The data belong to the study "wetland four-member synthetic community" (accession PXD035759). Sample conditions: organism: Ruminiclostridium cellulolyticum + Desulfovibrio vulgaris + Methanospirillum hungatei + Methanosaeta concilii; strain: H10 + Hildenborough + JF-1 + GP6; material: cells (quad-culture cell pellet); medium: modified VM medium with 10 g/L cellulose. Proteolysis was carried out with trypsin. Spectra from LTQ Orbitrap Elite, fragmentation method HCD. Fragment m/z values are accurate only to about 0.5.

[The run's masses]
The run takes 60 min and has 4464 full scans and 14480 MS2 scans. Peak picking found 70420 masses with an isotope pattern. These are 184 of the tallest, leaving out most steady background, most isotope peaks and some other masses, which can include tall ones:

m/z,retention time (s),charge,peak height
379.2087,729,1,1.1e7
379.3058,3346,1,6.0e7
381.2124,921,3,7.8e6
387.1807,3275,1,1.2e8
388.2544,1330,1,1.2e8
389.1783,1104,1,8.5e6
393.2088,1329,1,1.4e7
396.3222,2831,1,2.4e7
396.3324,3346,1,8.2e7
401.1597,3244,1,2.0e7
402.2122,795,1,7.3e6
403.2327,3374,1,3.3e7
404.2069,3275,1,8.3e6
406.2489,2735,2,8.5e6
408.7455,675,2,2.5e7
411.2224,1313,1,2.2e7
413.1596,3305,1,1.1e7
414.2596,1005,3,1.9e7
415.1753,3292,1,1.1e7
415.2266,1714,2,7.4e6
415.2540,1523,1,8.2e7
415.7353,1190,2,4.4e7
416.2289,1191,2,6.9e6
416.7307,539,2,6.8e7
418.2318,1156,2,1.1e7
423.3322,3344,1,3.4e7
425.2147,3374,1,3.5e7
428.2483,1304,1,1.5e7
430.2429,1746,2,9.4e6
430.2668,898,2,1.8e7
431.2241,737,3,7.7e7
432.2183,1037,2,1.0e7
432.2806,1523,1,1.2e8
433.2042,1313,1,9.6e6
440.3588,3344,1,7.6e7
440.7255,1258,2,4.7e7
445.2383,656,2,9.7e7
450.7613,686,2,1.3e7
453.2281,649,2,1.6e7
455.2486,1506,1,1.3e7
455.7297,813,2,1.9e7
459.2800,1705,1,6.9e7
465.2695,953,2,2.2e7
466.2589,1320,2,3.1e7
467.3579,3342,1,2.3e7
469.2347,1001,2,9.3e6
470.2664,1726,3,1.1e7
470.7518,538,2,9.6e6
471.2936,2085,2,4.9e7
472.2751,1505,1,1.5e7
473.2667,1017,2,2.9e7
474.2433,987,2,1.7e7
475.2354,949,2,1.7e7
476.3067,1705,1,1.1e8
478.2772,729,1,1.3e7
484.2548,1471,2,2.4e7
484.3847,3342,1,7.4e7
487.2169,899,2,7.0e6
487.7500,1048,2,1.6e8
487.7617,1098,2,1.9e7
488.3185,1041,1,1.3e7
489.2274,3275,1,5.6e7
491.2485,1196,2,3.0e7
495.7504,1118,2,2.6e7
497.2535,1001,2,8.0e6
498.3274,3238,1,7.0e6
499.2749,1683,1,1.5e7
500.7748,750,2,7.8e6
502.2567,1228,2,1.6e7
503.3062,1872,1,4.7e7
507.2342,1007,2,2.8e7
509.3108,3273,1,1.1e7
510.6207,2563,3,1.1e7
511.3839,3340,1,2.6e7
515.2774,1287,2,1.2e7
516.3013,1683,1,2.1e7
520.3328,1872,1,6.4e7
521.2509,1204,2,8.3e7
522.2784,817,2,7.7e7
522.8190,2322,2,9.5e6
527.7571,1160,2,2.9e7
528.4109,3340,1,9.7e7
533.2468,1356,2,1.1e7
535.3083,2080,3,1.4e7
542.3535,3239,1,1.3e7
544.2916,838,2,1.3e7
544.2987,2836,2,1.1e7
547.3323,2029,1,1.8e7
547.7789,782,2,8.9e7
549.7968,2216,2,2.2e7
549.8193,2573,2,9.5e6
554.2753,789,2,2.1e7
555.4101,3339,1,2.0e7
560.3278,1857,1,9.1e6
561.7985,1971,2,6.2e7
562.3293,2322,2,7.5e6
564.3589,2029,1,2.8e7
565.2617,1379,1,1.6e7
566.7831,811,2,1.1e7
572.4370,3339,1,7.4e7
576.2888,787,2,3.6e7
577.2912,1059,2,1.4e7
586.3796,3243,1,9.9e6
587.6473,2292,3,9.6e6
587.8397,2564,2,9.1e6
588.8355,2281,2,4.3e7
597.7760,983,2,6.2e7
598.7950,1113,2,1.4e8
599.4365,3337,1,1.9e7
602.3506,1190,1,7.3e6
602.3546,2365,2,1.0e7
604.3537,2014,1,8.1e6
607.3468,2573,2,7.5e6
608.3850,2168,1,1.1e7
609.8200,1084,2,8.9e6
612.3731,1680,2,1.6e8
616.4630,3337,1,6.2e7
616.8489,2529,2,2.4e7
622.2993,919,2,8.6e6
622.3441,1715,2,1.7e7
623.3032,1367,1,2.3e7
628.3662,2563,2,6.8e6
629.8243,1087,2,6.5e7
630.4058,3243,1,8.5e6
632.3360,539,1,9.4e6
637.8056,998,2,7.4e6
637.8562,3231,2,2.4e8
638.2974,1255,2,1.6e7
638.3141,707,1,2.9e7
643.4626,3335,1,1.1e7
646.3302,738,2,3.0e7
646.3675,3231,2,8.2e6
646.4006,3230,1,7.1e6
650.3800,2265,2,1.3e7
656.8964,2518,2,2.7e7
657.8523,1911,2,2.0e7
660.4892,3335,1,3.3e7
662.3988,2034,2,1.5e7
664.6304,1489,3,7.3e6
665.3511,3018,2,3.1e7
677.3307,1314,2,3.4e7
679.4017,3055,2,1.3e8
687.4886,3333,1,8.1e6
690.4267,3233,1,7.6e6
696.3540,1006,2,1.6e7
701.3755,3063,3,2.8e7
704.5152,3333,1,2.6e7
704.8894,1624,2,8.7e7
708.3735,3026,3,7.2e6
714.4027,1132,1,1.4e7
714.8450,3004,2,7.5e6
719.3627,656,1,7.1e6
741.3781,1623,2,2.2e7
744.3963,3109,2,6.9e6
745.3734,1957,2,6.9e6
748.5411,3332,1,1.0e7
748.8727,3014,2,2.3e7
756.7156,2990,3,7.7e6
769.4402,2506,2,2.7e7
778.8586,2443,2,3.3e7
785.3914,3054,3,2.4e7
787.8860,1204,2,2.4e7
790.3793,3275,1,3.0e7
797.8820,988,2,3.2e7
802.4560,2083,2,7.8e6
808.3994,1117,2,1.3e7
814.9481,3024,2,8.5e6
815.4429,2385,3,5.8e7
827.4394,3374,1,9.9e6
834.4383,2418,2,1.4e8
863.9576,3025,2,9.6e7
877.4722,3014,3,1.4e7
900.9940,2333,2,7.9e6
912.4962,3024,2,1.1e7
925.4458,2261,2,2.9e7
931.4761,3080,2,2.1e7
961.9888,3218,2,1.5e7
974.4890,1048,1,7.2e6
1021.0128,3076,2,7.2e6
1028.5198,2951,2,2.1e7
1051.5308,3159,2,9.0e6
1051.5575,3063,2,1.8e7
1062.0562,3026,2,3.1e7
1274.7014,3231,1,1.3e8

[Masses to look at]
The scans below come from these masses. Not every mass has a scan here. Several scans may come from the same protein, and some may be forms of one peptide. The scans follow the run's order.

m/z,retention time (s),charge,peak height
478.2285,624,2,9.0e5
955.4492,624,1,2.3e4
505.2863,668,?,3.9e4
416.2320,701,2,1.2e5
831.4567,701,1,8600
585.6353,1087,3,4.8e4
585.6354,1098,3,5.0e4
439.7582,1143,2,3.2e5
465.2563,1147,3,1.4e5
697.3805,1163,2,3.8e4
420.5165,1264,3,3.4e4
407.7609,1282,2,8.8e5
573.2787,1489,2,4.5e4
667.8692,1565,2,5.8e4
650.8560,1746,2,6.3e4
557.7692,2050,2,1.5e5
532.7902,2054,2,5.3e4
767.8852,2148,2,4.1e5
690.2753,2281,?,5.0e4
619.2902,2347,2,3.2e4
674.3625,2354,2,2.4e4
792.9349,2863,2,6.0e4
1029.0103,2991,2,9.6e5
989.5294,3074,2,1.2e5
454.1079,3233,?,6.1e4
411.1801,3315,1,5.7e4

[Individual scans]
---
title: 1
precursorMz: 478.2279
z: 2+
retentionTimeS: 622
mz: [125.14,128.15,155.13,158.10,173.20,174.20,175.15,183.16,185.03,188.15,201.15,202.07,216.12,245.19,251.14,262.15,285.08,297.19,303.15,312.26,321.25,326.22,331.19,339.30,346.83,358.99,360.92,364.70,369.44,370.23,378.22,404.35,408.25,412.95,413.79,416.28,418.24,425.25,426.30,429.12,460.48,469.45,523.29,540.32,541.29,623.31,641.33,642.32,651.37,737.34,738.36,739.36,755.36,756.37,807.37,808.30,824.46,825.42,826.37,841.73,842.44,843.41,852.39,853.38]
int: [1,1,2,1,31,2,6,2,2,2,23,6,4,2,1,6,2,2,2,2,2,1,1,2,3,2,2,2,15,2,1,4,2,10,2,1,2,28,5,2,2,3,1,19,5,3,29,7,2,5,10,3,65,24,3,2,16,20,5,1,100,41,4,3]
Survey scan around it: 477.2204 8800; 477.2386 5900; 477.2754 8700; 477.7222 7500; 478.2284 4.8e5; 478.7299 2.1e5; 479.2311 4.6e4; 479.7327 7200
ID: ISNTDYSR
Confidence in the match: 0.99
Other candidates: n/a
Source protein: Hemerythrin-like metal-binding protein (Ccel_2484, B8I647)
Peak assignments:
mz,ion
173.20,a2
175.15,y1
183.16,b2-H2O
201.15,b2
262.15,y2
297.19,b3-H2O
369.44,y6-H2O 2+
412.95,y7-H2O 2+
416.28,b4
425.25,y3
426.30,y3 13C
469.45,parent-H2O 2+
540.32,y4
541.29,y4 13C
623.31,y5-H2O
641.33,y5
642.32,y5 13C
737.34,y6-H2O
738.36,y6-NH3
739.36,y6-NH3 13C
755.36,y6
756.37,y6 13C
824.46,y7-H2O
825.42,y7-NH3
826.37,y7-NH3 13C
842.44,y7
843.41,y7 13C

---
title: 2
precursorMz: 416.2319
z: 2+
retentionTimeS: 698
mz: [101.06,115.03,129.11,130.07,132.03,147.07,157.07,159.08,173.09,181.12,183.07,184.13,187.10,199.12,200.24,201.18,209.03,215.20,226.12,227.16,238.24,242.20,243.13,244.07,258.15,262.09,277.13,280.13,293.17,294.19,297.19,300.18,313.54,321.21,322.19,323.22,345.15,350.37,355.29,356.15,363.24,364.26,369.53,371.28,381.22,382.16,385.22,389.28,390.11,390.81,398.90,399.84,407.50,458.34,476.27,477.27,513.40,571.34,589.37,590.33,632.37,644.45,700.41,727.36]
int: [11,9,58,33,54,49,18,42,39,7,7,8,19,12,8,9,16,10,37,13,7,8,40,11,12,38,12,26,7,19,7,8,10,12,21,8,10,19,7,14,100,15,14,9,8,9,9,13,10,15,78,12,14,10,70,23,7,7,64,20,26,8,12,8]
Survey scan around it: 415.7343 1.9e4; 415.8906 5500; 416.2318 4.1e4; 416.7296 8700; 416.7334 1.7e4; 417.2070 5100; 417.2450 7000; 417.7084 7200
ID: NQLITDK
Confidence in the match: 0.90
Other candidates: n/a
Source protein: Hemerythrin-like metal-binding protein (Ccel_2484, B8I647)
Peak assignments:
mz,ion
129.11,y1-H2O
147.07,y1
215.20,a2
226.12,b2-NH3
243.13,b2
262.09,y2
345.15,y3-H2O
356.15,b3
363.24,y3
364.26,y3 13C
407.50,parent-H2O 2+
476.27,y4
477.27,y4 13C
571.34,y5-H2O
589.37,y5
590.33,y5 13C
700.41,y6-NH3

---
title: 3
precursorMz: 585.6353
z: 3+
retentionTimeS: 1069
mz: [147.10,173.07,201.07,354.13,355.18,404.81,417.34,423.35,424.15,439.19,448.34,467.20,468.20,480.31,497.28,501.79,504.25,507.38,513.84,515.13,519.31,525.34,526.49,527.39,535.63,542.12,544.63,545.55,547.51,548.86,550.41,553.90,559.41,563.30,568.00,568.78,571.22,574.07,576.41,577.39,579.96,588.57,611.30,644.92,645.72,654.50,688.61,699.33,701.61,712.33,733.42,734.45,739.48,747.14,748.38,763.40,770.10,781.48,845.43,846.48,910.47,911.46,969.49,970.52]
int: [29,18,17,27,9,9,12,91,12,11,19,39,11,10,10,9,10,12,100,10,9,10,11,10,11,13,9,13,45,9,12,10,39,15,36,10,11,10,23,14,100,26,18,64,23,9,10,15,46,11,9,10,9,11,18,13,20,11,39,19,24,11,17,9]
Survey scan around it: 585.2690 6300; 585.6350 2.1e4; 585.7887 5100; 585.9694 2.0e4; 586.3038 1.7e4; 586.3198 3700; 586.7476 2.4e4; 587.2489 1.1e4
ID: DTHLISNEPGKDSTIK
Confidence in the match: 0.99
Other candidates: n/a
Source protein: Cytochrome b5 (Ccel_0362, B8I5T0)
Peak assignments:
mz,ion
147.10,y1
354.13,b3
355.18,b3 13C
423.35,y8 2+
439.19,a4
448.34,y4
467.20,b4
468.20,b4 13C
504.25,b9 2+
513.84,y14 3+
547.51,y15 3+
563.30,y5
579.96,parent-H2O 3+
644.92,y12 2+
654.50,b12 2+
701.61,y13 2+
739.48,b14-H2O 2+
748.38,y7
763.40,b7-H2O
770.10,y14 2+
845.43,y8
846.48,y8 13C
910.47,b8
911.46,b8 13C

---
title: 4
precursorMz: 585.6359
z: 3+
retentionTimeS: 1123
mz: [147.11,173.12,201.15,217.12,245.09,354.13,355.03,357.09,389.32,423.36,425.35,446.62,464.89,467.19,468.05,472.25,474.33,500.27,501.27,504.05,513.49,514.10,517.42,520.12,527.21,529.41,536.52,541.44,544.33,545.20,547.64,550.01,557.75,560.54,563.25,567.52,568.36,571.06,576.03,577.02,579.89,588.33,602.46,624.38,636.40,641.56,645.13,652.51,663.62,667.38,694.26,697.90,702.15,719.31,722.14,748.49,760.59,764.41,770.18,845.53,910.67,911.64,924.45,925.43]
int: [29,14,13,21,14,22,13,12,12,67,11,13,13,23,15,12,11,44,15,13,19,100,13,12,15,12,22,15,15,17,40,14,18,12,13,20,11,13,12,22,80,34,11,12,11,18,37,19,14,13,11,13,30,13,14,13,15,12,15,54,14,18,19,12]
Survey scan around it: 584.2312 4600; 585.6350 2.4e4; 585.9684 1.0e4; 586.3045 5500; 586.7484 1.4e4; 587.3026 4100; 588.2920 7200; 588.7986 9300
The same precursor as scan 3. The peaks in common include that scan's b4, y1, y5, y8, y8 2+, y12 2+, y14 2+ and y15 3+.
ID: DTHLISNEPGKDSTIK
Confidence in the match: 0.99
Other candidates: n/a
Source protein: Cytochrome b5 (Ccel_0362, B8I5T0)
Peak assignments:
mz,ion
147.11,y1
217.12,b2
354.13,b3
423.36,y8 2+
467.19,b4
547.64,y15 3+
563.25,y5
579.89,parent-H2O 3+
588.33,y11 2+
645.13,y12 2+
667.38,b6
697.90,b13 2+
748.49,y7 or b14 2+
770.18,y14 2+
845.53,y8

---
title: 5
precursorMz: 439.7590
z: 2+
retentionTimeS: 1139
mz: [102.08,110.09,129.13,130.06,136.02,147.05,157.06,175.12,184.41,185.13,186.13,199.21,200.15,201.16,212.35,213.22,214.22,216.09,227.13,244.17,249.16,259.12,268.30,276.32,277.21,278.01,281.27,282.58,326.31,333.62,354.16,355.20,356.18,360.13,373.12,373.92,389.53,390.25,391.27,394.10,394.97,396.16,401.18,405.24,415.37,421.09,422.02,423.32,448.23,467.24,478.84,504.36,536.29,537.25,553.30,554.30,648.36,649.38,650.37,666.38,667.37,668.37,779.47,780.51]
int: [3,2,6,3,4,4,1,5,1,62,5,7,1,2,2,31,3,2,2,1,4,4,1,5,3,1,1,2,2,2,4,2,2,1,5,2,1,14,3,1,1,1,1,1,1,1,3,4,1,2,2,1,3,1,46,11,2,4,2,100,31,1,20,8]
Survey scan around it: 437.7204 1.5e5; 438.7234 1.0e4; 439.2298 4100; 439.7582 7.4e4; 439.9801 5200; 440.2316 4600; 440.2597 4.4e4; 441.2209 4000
ID: VLLYNTR
Confidence in the match: 0.95
Other candidates: n/a
Source protein: D-glucuronyl C5-epimerase C-terminal domain-containing protein (Ccel_1929, B8I3D4)
Peak assignments:
mz,ion
136.02,imm Y
175.12,y1
185.13,a2
213.22,b2
259.12,y2-NH3
276.32,y2
326.31,b3
373.12,y3-NH3
390.25,y3
391.27,y3 13C
536.29,y4-NH3
537.25,y4-NH3 13C
553.30,y4
554.30,y4 13C
649.38,y5-NH3
650.37,y5-NH3 13C
666.38,y5
667.37,y5 13C
779.47,y6
780.51,y6 13C

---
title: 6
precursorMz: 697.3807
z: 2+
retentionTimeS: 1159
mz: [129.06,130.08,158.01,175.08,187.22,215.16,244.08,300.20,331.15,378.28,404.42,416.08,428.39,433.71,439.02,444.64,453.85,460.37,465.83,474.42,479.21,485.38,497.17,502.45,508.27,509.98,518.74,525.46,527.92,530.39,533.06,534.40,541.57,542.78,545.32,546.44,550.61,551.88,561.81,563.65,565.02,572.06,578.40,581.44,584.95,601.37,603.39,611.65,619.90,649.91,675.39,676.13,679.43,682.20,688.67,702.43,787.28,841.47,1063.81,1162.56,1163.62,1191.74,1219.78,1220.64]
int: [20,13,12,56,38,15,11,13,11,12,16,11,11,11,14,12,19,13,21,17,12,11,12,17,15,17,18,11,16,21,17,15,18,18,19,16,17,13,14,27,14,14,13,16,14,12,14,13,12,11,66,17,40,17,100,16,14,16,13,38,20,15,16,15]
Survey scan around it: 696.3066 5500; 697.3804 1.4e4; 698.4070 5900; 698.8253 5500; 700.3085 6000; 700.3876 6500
ID: TLSAYRVTGNGVR
Confidence in the match: 0.99
Other candidates: n/a
Source protein: SH3 type 3 domain protein (Ccel_1893, B8I398)
Peak assignments:
mz,ion
175.08,y1
187.22,a2
215.16,b2
331.15,y3
502.45,y5
508.27,a5
603.39,y6
675.39,b6-NH3
688.67,parent-H2O 2+
702.43,y7
841.47,y8-NH3
1162.56,y11-NH3
1163.62,y11-NH3 13C
1219.78,b12
1220.64,b12 13C

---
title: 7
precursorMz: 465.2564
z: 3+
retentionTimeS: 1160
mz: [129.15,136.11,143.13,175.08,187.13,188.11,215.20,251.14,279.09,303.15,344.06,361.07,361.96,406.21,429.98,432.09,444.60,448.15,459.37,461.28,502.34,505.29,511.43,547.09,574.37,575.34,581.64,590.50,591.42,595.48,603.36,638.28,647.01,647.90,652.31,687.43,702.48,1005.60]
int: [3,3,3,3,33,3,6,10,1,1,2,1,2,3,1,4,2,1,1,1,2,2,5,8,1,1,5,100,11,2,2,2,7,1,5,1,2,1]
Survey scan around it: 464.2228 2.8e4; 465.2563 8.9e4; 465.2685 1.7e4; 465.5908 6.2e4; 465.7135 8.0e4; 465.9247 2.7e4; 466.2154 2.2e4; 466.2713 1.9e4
The same neutral mass as scan 6, in a different charge state and at about the same time. Shared peaks include scan 6's b2, y1, y6 and y7.
ID: TLSAYRVTGNGVR
Confidence in the match: 0.99
Other candidates: n/a
Source protein: SH3 type 3 domain protein (Ccel_1893, B8I398)
Peak assignments:
mz,ion
136.11,imm Y
175.08,y1
187.13,a2
215.20,b2
511.43,y9 2+
547.09,y10 2+
590.50,y11 2+
603.36,y6
647.01,y12 2+
702.48,y7

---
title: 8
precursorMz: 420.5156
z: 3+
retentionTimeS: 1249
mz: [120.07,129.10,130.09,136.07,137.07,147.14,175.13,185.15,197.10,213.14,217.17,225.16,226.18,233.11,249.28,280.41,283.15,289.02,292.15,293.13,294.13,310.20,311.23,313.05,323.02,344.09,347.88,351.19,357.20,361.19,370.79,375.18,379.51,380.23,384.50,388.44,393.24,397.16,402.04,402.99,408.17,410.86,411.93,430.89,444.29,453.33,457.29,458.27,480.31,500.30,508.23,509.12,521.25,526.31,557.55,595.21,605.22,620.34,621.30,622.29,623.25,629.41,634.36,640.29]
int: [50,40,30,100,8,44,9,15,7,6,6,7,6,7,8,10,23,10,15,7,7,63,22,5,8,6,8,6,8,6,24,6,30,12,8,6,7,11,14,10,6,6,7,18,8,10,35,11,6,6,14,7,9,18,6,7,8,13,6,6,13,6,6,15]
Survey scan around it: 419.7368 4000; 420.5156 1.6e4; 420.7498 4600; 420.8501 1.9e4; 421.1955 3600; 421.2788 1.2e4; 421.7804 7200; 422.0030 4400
ID: GDHSENYFYK
Confidence in the match: 0.99
Other candidates: n/a
Source protein: UspA domain protein (Ccel_2423, B8I5L7)
Peak assignments:
mz,ion
120.07,imm F
129.10,y1-H2O
136.07,imm Y
147.14,y1
292.15,b3-H2O or y2-H2O
310.20,y2 or b3
397.16,b4
457.29,y3
458.27,y3 13C
508.23,b5-H2O
526.31,b5
620.34,y4
621.30,y4 13C
622.29,b6-H2O
640.29,b6

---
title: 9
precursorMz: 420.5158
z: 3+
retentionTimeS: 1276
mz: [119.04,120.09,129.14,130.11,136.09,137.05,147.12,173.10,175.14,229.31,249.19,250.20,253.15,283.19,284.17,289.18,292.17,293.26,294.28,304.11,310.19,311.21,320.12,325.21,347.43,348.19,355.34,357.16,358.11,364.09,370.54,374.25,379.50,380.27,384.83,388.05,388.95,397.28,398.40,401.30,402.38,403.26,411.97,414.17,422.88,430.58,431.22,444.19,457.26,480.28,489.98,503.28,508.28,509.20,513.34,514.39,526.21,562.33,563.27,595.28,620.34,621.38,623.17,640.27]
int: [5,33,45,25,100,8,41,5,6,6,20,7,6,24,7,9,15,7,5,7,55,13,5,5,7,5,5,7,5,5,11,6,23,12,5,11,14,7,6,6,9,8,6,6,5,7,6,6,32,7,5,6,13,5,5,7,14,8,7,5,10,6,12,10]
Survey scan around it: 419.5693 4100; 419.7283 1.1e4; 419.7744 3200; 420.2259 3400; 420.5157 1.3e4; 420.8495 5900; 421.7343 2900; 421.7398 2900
The same precursor as scan 8 and at about the same time. Shared peaks include that scan's b5, b6, y1, y3 and y4.
ID: GDHSENYFYK
Confidence in the match: 0.99
Other candidates: n/a
Source protein: UspA domain protein (Ccel_2423, B8I5L7)
Peak assignments:
mz,ion
120.09,imm F
129.14,y1-H2O
136.09,imm Y
147.12,y1
173.10,b2
292.17,b3-H2O or y2-H2O
310.19,y2
402.38,b7 2+
457.26,y3
526.21,b5
620.34,y4
640.27,b6

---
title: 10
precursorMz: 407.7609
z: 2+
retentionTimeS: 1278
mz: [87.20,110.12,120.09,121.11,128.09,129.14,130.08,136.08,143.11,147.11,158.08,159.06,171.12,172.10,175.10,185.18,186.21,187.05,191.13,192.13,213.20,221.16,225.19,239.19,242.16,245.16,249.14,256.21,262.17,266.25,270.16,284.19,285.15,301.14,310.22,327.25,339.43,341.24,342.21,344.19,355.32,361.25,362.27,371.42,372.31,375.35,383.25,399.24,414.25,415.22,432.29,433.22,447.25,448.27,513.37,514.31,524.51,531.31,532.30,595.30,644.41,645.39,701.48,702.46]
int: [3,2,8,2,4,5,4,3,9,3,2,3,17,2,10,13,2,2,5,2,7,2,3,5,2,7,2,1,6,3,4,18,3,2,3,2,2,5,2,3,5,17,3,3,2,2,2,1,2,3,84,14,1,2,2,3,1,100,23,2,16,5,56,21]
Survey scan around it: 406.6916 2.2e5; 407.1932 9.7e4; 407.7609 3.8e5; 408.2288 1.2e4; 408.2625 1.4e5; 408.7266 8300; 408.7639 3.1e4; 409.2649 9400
ID: LGIVAVSR
Confidence in the match: 0.99
Other candidates: n/a
Source protein: L-fucose isomerase-like protein (Ccel_3469, B8I294)
Peak assignments:
mz,ion
143.11,a2
158.08,y1-NH3
171.12,b2
175.10,y1
245.16,y2-NH3
262.17,y2
284.19,b3
344.19,y3-NH3
355.32,a4
361.25,y3
362.27,y3 13C
383.25,b4
415.22,y4-NH3
432.29,y4
433.22,y4 13C
513.37,y5-H2O
514.31,y5-NH3
531.31,y5
532.30,y5 13C
644.41,y6
645.39,y6 13C
701.48,y7
702.46,y7 13C

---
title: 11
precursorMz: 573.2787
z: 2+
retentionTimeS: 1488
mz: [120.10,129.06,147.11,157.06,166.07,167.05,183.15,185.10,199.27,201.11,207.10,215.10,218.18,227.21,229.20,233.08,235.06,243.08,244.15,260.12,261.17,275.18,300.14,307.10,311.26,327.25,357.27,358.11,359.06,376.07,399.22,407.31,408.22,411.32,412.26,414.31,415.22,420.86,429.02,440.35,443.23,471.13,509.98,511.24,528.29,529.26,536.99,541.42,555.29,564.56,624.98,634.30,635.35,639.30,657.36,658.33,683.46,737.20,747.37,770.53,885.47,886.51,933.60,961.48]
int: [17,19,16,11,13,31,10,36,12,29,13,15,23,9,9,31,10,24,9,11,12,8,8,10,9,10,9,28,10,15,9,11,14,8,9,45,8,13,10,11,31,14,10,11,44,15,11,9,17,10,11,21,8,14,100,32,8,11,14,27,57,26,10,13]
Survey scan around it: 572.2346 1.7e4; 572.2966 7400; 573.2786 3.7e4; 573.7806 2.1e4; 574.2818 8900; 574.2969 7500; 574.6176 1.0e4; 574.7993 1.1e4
ID: EMDIENPVAK
Confidence in the match: 0.99
Other candidates: n/a
Source protein: Thermosome beta subunit (thsB, F4BZ89, Methanothrix soehngenii)
Peak assignments:
mz,ion
129.06,y1-H2O
147.11,y1
201.11,y2-NH3
218.18,y2
233.08,a2
243.08,b2-H2O
261.17,b2
358.11,b3-H2O
376.07,b3
414.31,y4
415.22,y4 13C
443.23,y8 2+
471.13,b4-H2O
511.24,y5-NH3
528.29,y5
529.26,y5 13C
564.56,parent-H2O 2+
657.36,y6
658.33,y6 13C
770.53,y7
885.47,y8
886.51,y8 13C

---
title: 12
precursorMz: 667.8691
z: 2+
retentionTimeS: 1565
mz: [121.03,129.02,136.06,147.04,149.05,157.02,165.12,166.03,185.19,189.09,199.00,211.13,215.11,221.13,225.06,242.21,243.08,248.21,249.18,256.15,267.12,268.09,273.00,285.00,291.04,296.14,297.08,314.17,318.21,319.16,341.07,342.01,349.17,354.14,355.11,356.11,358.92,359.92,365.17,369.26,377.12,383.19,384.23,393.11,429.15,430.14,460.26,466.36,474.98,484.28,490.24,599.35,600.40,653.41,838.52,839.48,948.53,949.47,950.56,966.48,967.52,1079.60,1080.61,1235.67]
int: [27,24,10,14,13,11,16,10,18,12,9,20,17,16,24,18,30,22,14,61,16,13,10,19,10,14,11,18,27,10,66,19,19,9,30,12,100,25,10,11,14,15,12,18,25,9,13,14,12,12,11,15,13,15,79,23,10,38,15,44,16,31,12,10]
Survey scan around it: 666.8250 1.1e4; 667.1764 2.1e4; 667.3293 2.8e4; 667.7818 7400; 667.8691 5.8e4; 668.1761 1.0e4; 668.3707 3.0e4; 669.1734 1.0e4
ID: VGVIQGQYIETK
Confidence in the match: 0.99
Other candidates: n/a
Source protein: Putative solute-binding component of ABC transporter (Ccel_1987, B8I3J2)
Peak assignments:
mz,ion
136.06,imm Y
147.04,y1
157.02,b2
248.21,y2
256.15,b3
369.26,b4
377.12,y3
490.24,y4
653.41,y5
838.52,y7
839.48,y7 13C
948.53,y8-H2O
949.47,y8-NH3
950.56,y8-NH3 13C
966.48,y8
967.52,y8 13C
1079.60,y9
1080.61,y9 13C
1235.67,y11

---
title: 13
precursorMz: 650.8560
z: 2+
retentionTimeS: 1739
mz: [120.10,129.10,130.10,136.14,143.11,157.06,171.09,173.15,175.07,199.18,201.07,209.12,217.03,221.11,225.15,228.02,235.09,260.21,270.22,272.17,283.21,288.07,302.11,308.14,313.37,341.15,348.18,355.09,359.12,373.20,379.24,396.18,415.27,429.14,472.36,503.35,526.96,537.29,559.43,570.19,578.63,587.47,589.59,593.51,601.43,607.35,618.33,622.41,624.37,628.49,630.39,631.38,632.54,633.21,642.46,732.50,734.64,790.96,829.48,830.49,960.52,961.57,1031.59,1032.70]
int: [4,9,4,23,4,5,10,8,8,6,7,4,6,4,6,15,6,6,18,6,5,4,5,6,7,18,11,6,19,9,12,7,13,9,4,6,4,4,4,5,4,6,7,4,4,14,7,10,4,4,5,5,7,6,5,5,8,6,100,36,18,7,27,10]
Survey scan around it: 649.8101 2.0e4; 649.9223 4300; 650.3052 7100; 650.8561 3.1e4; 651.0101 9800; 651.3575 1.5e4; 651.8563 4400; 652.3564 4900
ID: IGVAMPTQSLQR
Confidence in the match: 0.99
Other candidates: n/a
Source protein: Putative solute-binding component of ABC transporter (Ccel_1987, B8I3J2)
Peak assignments:
mz,ion
143.11,a2
157.06,y1-H2O
171.09,b2
175.07,y1
270.22,b3
341.15,b4
415.27,y7 2+
472.36,b5
503.35,y4
631.38,y5
732.50,y6
829.48,y7
830.49,y7 13C
960.52,y8
961.57,y8 13C
1031.59,y9
1032.70,y9 13C

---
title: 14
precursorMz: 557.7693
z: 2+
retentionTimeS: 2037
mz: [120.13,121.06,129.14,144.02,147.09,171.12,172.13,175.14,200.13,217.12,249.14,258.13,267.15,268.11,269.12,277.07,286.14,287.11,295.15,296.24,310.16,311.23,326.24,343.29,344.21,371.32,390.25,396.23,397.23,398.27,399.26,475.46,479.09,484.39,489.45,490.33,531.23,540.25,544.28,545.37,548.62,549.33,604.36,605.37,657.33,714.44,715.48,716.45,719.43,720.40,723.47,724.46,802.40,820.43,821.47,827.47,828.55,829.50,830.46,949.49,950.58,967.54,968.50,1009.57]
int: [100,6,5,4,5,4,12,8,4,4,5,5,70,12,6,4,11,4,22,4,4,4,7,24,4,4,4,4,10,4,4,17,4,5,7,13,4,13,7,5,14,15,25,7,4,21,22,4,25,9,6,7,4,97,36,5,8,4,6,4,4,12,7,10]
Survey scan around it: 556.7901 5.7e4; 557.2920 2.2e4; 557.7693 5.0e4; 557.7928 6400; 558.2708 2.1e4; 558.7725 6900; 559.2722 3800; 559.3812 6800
ID: FFTDNFPAR
Confidence in the match: 0.99
Other candidates: n/a
Source protein: Endoribonuclease L-PSP (Ccel_2593, B8I6S9)
Peak assignments:
mz,ion
175.14,y1
267.15,a2
295.15,b2
326.24,y3-NH3
343.29,y3
396.23,b3
475.46,y8-H2O 2+
484.39,y8 2+
490.33,y4
548.62,parent-H2O 2+
604.36,y5
605.37,y5 13C
719.43,y6
720.40,y6 13C
802.40,y7-H2O
820.43,y7
821.47,y7 13C
949.49,y8-H2O
967.54,y8
968.50,y8 13C

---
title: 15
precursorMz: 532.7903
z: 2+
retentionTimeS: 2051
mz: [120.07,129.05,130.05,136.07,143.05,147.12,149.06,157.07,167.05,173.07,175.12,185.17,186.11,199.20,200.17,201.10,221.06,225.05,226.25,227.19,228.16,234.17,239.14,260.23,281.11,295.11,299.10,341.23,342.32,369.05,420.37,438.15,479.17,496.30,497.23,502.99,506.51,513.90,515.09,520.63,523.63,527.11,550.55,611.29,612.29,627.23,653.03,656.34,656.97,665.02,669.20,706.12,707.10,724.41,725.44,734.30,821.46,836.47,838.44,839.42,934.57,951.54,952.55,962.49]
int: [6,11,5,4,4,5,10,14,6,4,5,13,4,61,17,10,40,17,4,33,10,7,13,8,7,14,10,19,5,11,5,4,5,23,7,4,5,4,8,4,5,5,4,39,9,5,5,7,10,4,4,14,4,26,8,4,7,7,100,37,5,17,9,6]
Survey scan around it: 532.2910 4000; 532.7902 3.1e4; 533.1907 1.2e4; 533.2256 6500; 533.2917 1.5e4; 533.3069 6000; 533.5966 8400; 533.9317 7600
ID: ILNIDSSFR
Confidence in the match: 0.99
Other candidates: n/a
Source protein: cellulase (Ccel_1241, B8I0M2)
Peak assignments:
mz,ion
120.07,imm F
157.07,y1-H2O
175.12,y1
199.20,a2
227.19,b2
341.23,b3
479.17,y4-NH3
496.30,y4
497.23,y4 13C
611.29,y5
612.29,y5 13C
656.34,b6
724.41,y6
821.46,y7-NH3
838.44,y7
839.42,y7 13C
934.57,y8-NH3
951.54,y8
952.55,y8 13C

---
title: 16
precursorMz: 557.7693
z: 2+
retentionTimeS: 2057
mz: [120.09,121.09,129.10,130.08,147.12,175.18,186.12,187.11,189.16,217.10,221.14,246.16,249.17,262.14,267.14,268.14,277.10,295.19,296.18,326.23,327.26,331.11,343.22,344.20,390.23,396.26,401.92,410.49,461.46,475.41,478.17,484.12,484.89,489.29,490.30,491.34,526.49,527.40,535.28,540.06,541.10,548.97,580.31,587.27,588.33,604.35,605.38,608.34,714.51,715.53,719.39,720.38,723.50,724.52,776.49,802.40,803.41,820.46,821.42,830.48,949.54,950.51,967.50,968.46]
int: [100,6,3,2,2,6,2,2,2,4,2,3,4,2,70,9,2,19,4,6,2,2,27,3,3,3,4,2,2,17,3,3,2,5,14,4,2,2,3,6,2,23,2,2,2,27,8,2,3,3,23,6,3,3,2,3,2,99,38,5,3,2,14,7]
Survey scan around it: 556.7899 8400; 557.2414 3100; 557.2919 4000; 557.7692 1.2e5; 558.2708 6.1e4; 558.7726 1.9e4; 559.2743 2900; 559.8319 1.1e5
Same precursor as scan 14 and at about the same time. Recurring here: scan 14's b3, y1, y3, y4, y5, y6, y7 and y8.
ID: FFTDNFPAR
Confidence in the match: 0.99
Other candidates: n/a
Source protein: Endoribonuclease L-PSP (Ccel_2593, B8I6S9)
Peak assignments:
mz,ion
175.18,y1
246.16,y2
267.14,a2
277.10,b2-H2O
295.19,b2
326.23,y3-NH3
343.22,y3
396.26,b3
475.41,y8-H2O 2+
490.30,y4
491.34,y4 13C
548.97,parent-H2O 2+
587.27,y5-NH3
604.35,y5
605.38,y5 13C
608.34,b5-NH3
719.39,y6
720.38,y6 13C
802.40,y7-H2O
820.46,y7
821.42,y7 13C
949.54,y8-H2O
967.50,y8
968.46,y8 13C

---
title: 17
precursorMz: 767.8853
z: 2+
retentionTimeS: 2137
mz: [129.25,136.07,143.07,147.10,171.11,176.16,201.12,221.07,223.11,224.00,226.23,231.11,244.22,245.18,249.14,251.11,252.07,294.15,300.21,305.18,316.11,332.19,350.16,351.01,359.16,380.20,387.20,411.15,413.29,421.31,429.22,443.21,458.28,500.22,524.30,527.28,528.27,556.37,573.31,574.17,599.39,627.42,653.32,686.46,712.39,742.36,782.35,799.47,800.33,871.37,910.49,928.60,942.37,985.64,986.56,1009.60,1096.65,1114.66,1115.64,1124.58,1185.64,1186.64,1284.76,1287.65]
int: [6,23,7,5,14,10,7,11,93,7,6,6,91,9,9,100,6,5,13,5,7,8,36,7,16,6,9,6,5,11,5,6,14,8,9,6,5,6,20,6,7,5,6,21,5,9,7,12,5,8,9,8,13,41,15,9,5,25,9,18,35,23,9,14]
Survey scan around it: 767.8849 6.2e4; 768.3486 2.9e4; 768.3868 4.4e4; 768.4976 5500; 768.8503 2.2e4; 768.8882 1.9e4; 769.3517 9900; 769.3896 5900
ID: SYVAEGEIIDVDPK
Confidence in the match: 0.99
Other candidates: n/a
Source protein: L-fucose isomerase-like protein (Ccel_3469, B8I294)
Peak assignments:
mz,ion
129.25,y1-H2O
136.07,imm Y
147.10,y1
223.11,a2
226.23,y2-H2O
244.22,y2
251.11,b2
332.19,b3-H2O
350.16,b3
351.01,b3 13C
359.16,y3
421.31,b4
458.28,y4
556.37,y5-NH3
573.31,y5
574.17,y5 13C
686.46,y6
799.47,y7
800.33,y7 13C
910.49,y8-H2O
928.60,y8
985.64,y9
986.56,y9 13C
1096.65,y10-H2O
1114.66,y10
1115.64,y10 13C
1185.64,y11
1186.64,y11 13C
1284.76,y12

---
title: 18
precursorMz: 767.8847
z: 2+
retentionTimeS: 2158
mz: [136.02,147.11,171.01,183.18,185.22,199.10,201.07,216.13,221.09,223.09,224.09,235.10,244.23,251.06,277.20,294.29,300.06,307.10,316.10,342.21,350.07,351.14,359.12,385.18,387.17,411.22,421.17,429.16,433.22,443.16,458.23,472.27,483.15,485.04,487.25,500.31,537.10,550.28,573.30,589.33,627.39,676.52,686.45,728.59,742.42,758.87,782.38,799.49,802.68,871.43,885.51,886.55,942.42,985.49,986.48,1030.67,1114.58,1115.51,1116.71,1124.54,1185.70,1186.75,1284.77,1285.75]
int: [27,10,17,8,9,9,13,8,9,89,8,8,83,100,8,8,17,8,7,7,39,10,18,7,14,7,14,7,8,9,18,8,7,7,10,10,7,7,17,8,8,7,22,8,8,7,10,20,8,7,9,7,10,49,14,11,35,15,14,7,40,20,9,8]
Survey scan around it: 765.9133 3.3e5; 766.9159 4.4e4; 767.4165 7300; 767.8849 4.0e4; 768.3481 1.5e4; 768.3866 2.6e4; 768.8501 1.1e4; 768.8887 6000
Same precursor as scan 17 and at about the same time. The peaks in common include that scan's y4, y5, y6, y7, y9, y10, y11 and y12.
ID: SYVAEGEIIDVDPK
Confidence in the match: 0.99
Other candidates: n/a
Source protein: L-fucose isomerase-like protein (Ccel_3469, B8I294)
Peak assignments:
mz,ion
136.02,imm Y
147.11,y1
223.09,a2
244.23,y2
251.06,b2
342.21,y3-NH3
350.07,b3
351.14,b3 13C
359.12,y3
421.17,b4
458.23,y4
550.28,b5
573.30,y5
589.33,b6-H2O
686.45,y6
758.87,parent-H2O 2+
782.38,y7-NH3
799.49,y7
985.49,y9
986.48,y9 13C
1114.58,y10
1115.51,y10 13C
1185.70,y11
1186.75,y11 13C
1284.77,y12
1285.75,y12 13C

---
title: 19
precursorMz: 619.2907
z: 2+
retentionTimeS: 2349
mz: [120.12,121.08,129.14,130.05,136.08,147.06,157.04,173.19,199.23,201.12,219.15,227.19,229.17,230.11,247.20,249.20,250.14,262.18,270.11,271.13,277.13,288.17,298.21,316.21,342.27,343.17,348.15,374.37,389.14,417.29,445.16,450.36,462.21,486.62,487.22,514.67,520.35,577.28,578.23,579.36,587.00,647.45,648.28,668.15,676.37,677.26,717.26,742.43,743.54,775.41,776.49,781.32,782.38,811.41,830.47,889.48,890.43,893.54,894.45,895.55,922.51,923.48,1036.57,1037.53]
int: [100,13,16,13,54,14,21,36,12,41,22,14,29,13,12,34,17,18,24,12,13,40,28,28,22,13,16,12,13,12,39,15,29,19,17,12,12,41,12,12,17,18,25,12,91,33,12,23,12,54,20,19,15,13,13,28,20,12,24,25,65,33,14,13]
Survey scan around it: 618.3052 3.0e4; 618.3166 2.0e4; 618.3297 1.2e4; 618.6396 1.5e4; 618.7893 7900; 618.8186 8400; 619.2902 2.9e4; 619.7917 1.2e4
ID: EWFVVDAEDK
Confidence in the match: 0.99
Other candidates: n/a
Source protein: Large ribosomal subunit protein uL13 (rplM, Q728T4, Nitratidesulfovibrio vulgaris)
Peak assignments:
mz,ion
120.12,imm F
129.14,y1-H2O
147.06,y1
262.18,y2
288.17,a2
298.21,b2-H2O
316.21,b2
462.21,y4
577.28,y5
578.23,y5 13C
676.37,y6
677.26,y6 13C
775.41,y7
922.51,y8
923.48,y8 13C

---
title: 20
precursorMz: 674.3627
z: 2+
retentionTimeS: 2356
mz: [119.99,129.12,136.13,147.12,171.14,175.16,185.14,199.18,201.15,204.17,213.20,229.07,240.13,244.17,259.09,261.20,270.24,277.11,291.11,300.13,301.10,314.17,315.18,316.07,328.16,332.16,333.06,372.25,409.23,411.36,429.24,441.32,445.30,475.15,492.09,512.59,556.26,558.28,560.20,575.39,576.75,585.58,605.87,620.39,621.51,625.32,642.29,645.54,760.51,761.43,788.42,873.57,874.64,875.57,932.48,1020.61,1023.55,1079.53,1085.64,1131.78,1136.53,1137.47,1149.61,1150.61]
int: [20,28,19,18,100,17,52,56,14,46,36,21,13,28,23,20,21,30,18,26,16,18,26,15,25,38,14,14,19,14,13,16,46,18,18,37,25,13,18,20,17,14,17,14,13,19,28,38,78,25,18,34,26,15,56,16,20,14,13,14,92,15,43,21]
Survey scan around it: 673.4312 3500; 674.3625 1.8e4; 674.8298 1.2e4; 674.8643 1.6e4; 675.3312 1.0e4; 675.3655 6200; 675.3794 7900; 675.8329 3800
ID: VVEM[+15.9949]IDSLLQGK
Confidence in the match: 0.99
Other candidates: n/a
Source protein: Putative solute-binding component of ABC transporter (Ccel_1987, B8I3J2)
Peak assignments:
mz,ion
129.12,y1-H2O
147.12,y1
171.14,a2
199.18,b2
204.17,y2
300.13,a3
314.17,y3-H2O
315.18,y3-NH3
328.16,b3
332.16,y3
445.30,y4
475.15,b4
558.28,y5
575.39,y10 2+
645.54,y6
760.51,y7
761.43,y7 13C
873.57,y8
1020.61,y9
1149.61,y10
1150.61,y10 13C

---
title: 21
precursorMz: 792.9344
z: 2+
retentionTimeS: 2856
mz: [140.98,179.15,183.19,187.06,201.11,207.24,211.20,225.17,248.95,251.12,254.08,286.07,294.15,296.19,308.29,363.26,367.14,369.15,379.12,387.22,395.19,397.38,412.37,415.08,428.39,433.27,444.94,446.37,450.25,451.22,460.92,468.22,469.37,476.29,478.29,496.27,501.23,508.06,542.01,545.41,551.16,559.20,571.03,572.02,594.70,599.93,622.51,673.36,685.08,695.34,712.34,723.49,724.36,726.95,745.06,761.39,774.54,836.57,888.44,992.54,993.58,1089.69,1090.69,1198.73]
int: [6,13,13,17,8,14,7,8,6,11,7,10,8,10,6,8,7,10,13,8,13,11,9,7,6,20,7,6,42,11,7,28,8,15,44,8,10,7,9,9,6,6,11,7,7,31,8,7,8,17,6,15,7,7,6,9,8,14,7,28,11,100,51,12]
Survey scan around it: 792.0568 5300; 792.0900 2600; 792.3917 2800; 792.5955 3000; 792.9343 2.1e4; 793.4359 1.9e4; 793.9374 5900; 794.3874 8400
ID: unknown

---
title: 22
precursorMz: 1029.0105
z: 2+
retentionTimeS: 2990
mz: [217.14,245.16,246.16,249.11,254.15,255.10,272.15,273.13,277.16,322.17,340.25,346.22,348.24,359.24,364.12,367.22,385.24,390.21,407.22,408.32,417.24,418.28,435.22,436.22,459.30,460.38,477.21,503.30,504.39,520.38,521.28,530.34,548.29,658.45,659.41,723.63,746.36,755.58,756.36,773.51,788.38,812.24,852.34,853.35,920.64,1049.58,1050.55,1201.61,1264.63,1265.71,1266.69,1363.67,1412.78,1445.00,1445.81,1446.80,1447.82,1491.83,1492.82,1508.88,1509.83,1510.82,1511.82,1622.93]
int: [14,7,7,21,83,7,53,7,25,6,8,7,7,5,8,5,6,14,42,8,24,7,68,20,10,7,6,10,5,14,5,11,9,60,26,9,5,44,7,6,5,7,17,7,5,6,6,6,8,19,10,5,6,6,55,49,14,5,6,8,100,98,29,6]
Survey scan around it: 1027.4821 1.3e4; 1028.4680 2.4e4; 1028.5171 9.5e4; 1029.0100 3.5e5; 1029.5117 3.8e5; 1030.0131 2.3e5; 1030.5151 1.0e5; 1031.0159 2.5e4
ID: no reliable match

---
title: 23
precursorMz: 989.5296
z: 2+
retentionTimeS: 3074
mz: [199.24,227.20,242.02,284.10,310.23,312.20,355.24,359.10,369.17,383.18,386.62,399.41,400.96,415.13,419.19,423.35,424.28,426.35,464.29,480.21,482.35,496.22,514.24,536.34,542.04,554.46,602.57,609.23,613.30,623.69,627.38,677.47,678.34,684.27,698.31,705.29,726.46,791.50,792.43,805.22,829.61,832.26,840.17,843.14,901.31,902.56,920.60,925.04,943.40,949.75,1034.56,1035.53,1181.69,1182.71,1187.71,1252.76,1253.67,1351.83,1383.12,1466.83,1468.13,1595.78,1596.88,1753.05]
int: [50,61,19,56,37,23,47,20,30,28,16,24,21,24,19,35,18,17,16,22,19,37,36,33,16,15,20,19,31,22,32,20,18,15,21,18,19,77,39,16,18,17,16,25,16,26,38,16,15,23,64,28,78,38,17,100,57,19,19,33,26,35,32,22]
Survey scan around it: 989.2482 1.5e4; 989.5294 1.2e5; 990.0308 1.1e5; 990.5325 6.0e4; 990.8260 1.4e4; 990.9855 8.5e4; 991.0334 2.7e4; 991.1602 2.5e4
ID: LLGVEDVAFNQ[+0.9840]PASILYK
Confidence in the match: 0.75
Other candidates: LLGVEDVAFN[+0.9840]QPASILYK, 0.20
Source protein: L-fucose isomerase-like protein (Ccel_3469, B8I294)
Peak assignments, assuming the first:
mz,ion
199.24,a2
227.20,b2
284.10,b3
310.23,y2
383.18,b4
423.35,y3
536.34,y4
609.23,b6-H2O
627.38,b6
677.47,y6-NH3
726.46,b7
791.50,y7
792.43,y7 13C
902.56,y8-H2O
920.60,y8
1034.56,y9
1035.53,y9 13C
1181.69,y10
1182.71,y10 13C
1187.71,b11
1252.76,y11
1253.67,y11 13C
1351.83,y12
1466.83,y13
1595.78,y14
1596.88,y14 13C

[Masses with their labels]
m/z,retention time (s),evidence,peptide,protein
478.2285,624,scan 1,ISNTDYSR,Hemerythrin-like metal-binding protein (B8I647)
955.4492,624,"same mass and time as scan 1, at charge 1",ISNTDYSR,Hemerythrin-like metal-binding protein (B8I647)
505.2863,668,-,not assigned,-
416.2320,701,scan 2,NQLITDK,Hemerythrin-like metal-binding protein (B8I647)
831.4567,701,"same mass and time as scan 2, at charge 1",NQLITDK,Hemerythrin-like metal-binding protein (B8I647)
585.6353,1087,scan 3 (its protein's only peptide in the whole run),DTHLISNEPGKDSTIK,Cytochrome b5 (B8I5T0) (rests on one peptide)
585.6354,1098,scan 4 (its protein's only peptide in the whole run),DTHLISNEPGKDSTIK,Cytochrome b5 (B8I5T0) (rests on one peptide)
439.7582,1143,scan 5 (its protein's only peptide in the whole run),VLLYNTR,D-glucuronyl C5-epimerase C-terminal domain-containing protein (B8I3D4) (rests on one peptide)
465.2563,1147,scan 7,TLSAYRVTGNGVR,SH3 type 3 domain protein (B8I398)
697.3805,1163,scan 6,TLSAYRVTGNGVR,SH3 type 3 domain protein (B8I398)
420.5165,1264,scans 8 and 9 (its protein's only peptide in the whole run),GDHSENYFYK,UspA domain protein (B8I5L7) (rests on one peptide)
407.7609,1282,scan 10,LGIVAVSR,L-fucose isomerase-like protein (B8I294)
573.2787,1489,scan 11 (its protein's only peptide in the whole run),EMDIENPVAK,thsB (rests on one peptide)
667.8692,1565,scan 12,VGVIQGQYIETK,Putative solute-binding component of ABC transporter (B8I3J2)
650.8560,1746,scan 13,IGVAMPTQSLQR,Putative solute-binding component of ABC transporter (B8I3J2)
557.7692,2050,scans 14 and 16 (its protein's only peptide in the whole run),FFTDNFPAR,Endoribonuclease L-PSP (B8I6S9) (rests on one peptide)
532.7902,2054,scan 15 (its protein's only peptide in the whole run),ILNIDSSFR,cellulase (B8I0M2) (rests on one peptide)
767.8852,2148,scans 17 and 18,SYVAEGEIIDVDPK,L-fucose isomerase-like protein (B8I294)
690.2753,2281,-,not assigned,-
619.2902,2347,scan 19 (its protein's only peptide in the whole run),EWFVVDAEDK,rplM (rests on one peptide)
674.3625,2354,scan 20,VVEM[+15.9949]IDSLLQGK,Putative solute-binding component of ABC transporter (B8I3J2)
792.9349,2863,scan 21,not assigned,-
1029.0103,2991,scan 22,not assigned,-
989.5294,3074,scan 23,LLGVEDVAFNQ[+0.9840]PASILYK (site uncertain),L-fucose isomerase-like protein (B8I294)
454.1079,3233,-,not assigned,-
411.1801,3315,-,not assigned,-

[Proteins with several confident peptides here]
- Scans 1 and 2: 2 peptides of Hemerythrin-like metal-binding protein (Ccel_2484, B8I647). These scans cover residues 35-41 and 89-96 of its 130 residues.
- Scans 10, 17, 18 and 23: 3 peptides of L-fucose isomerase-like protein (Ccel_3469, B8I294). These scans cover residues 9-16, 410-423 and 470-487 of its 493 residues.
- Scans 12, 13 and 20: 3 peptides of Putative solute-binding component of ABC transporter (Ccel_1987, B8I3J2). These scans cover residues 53-64, 158-169 and 319-330 of its 378 residues.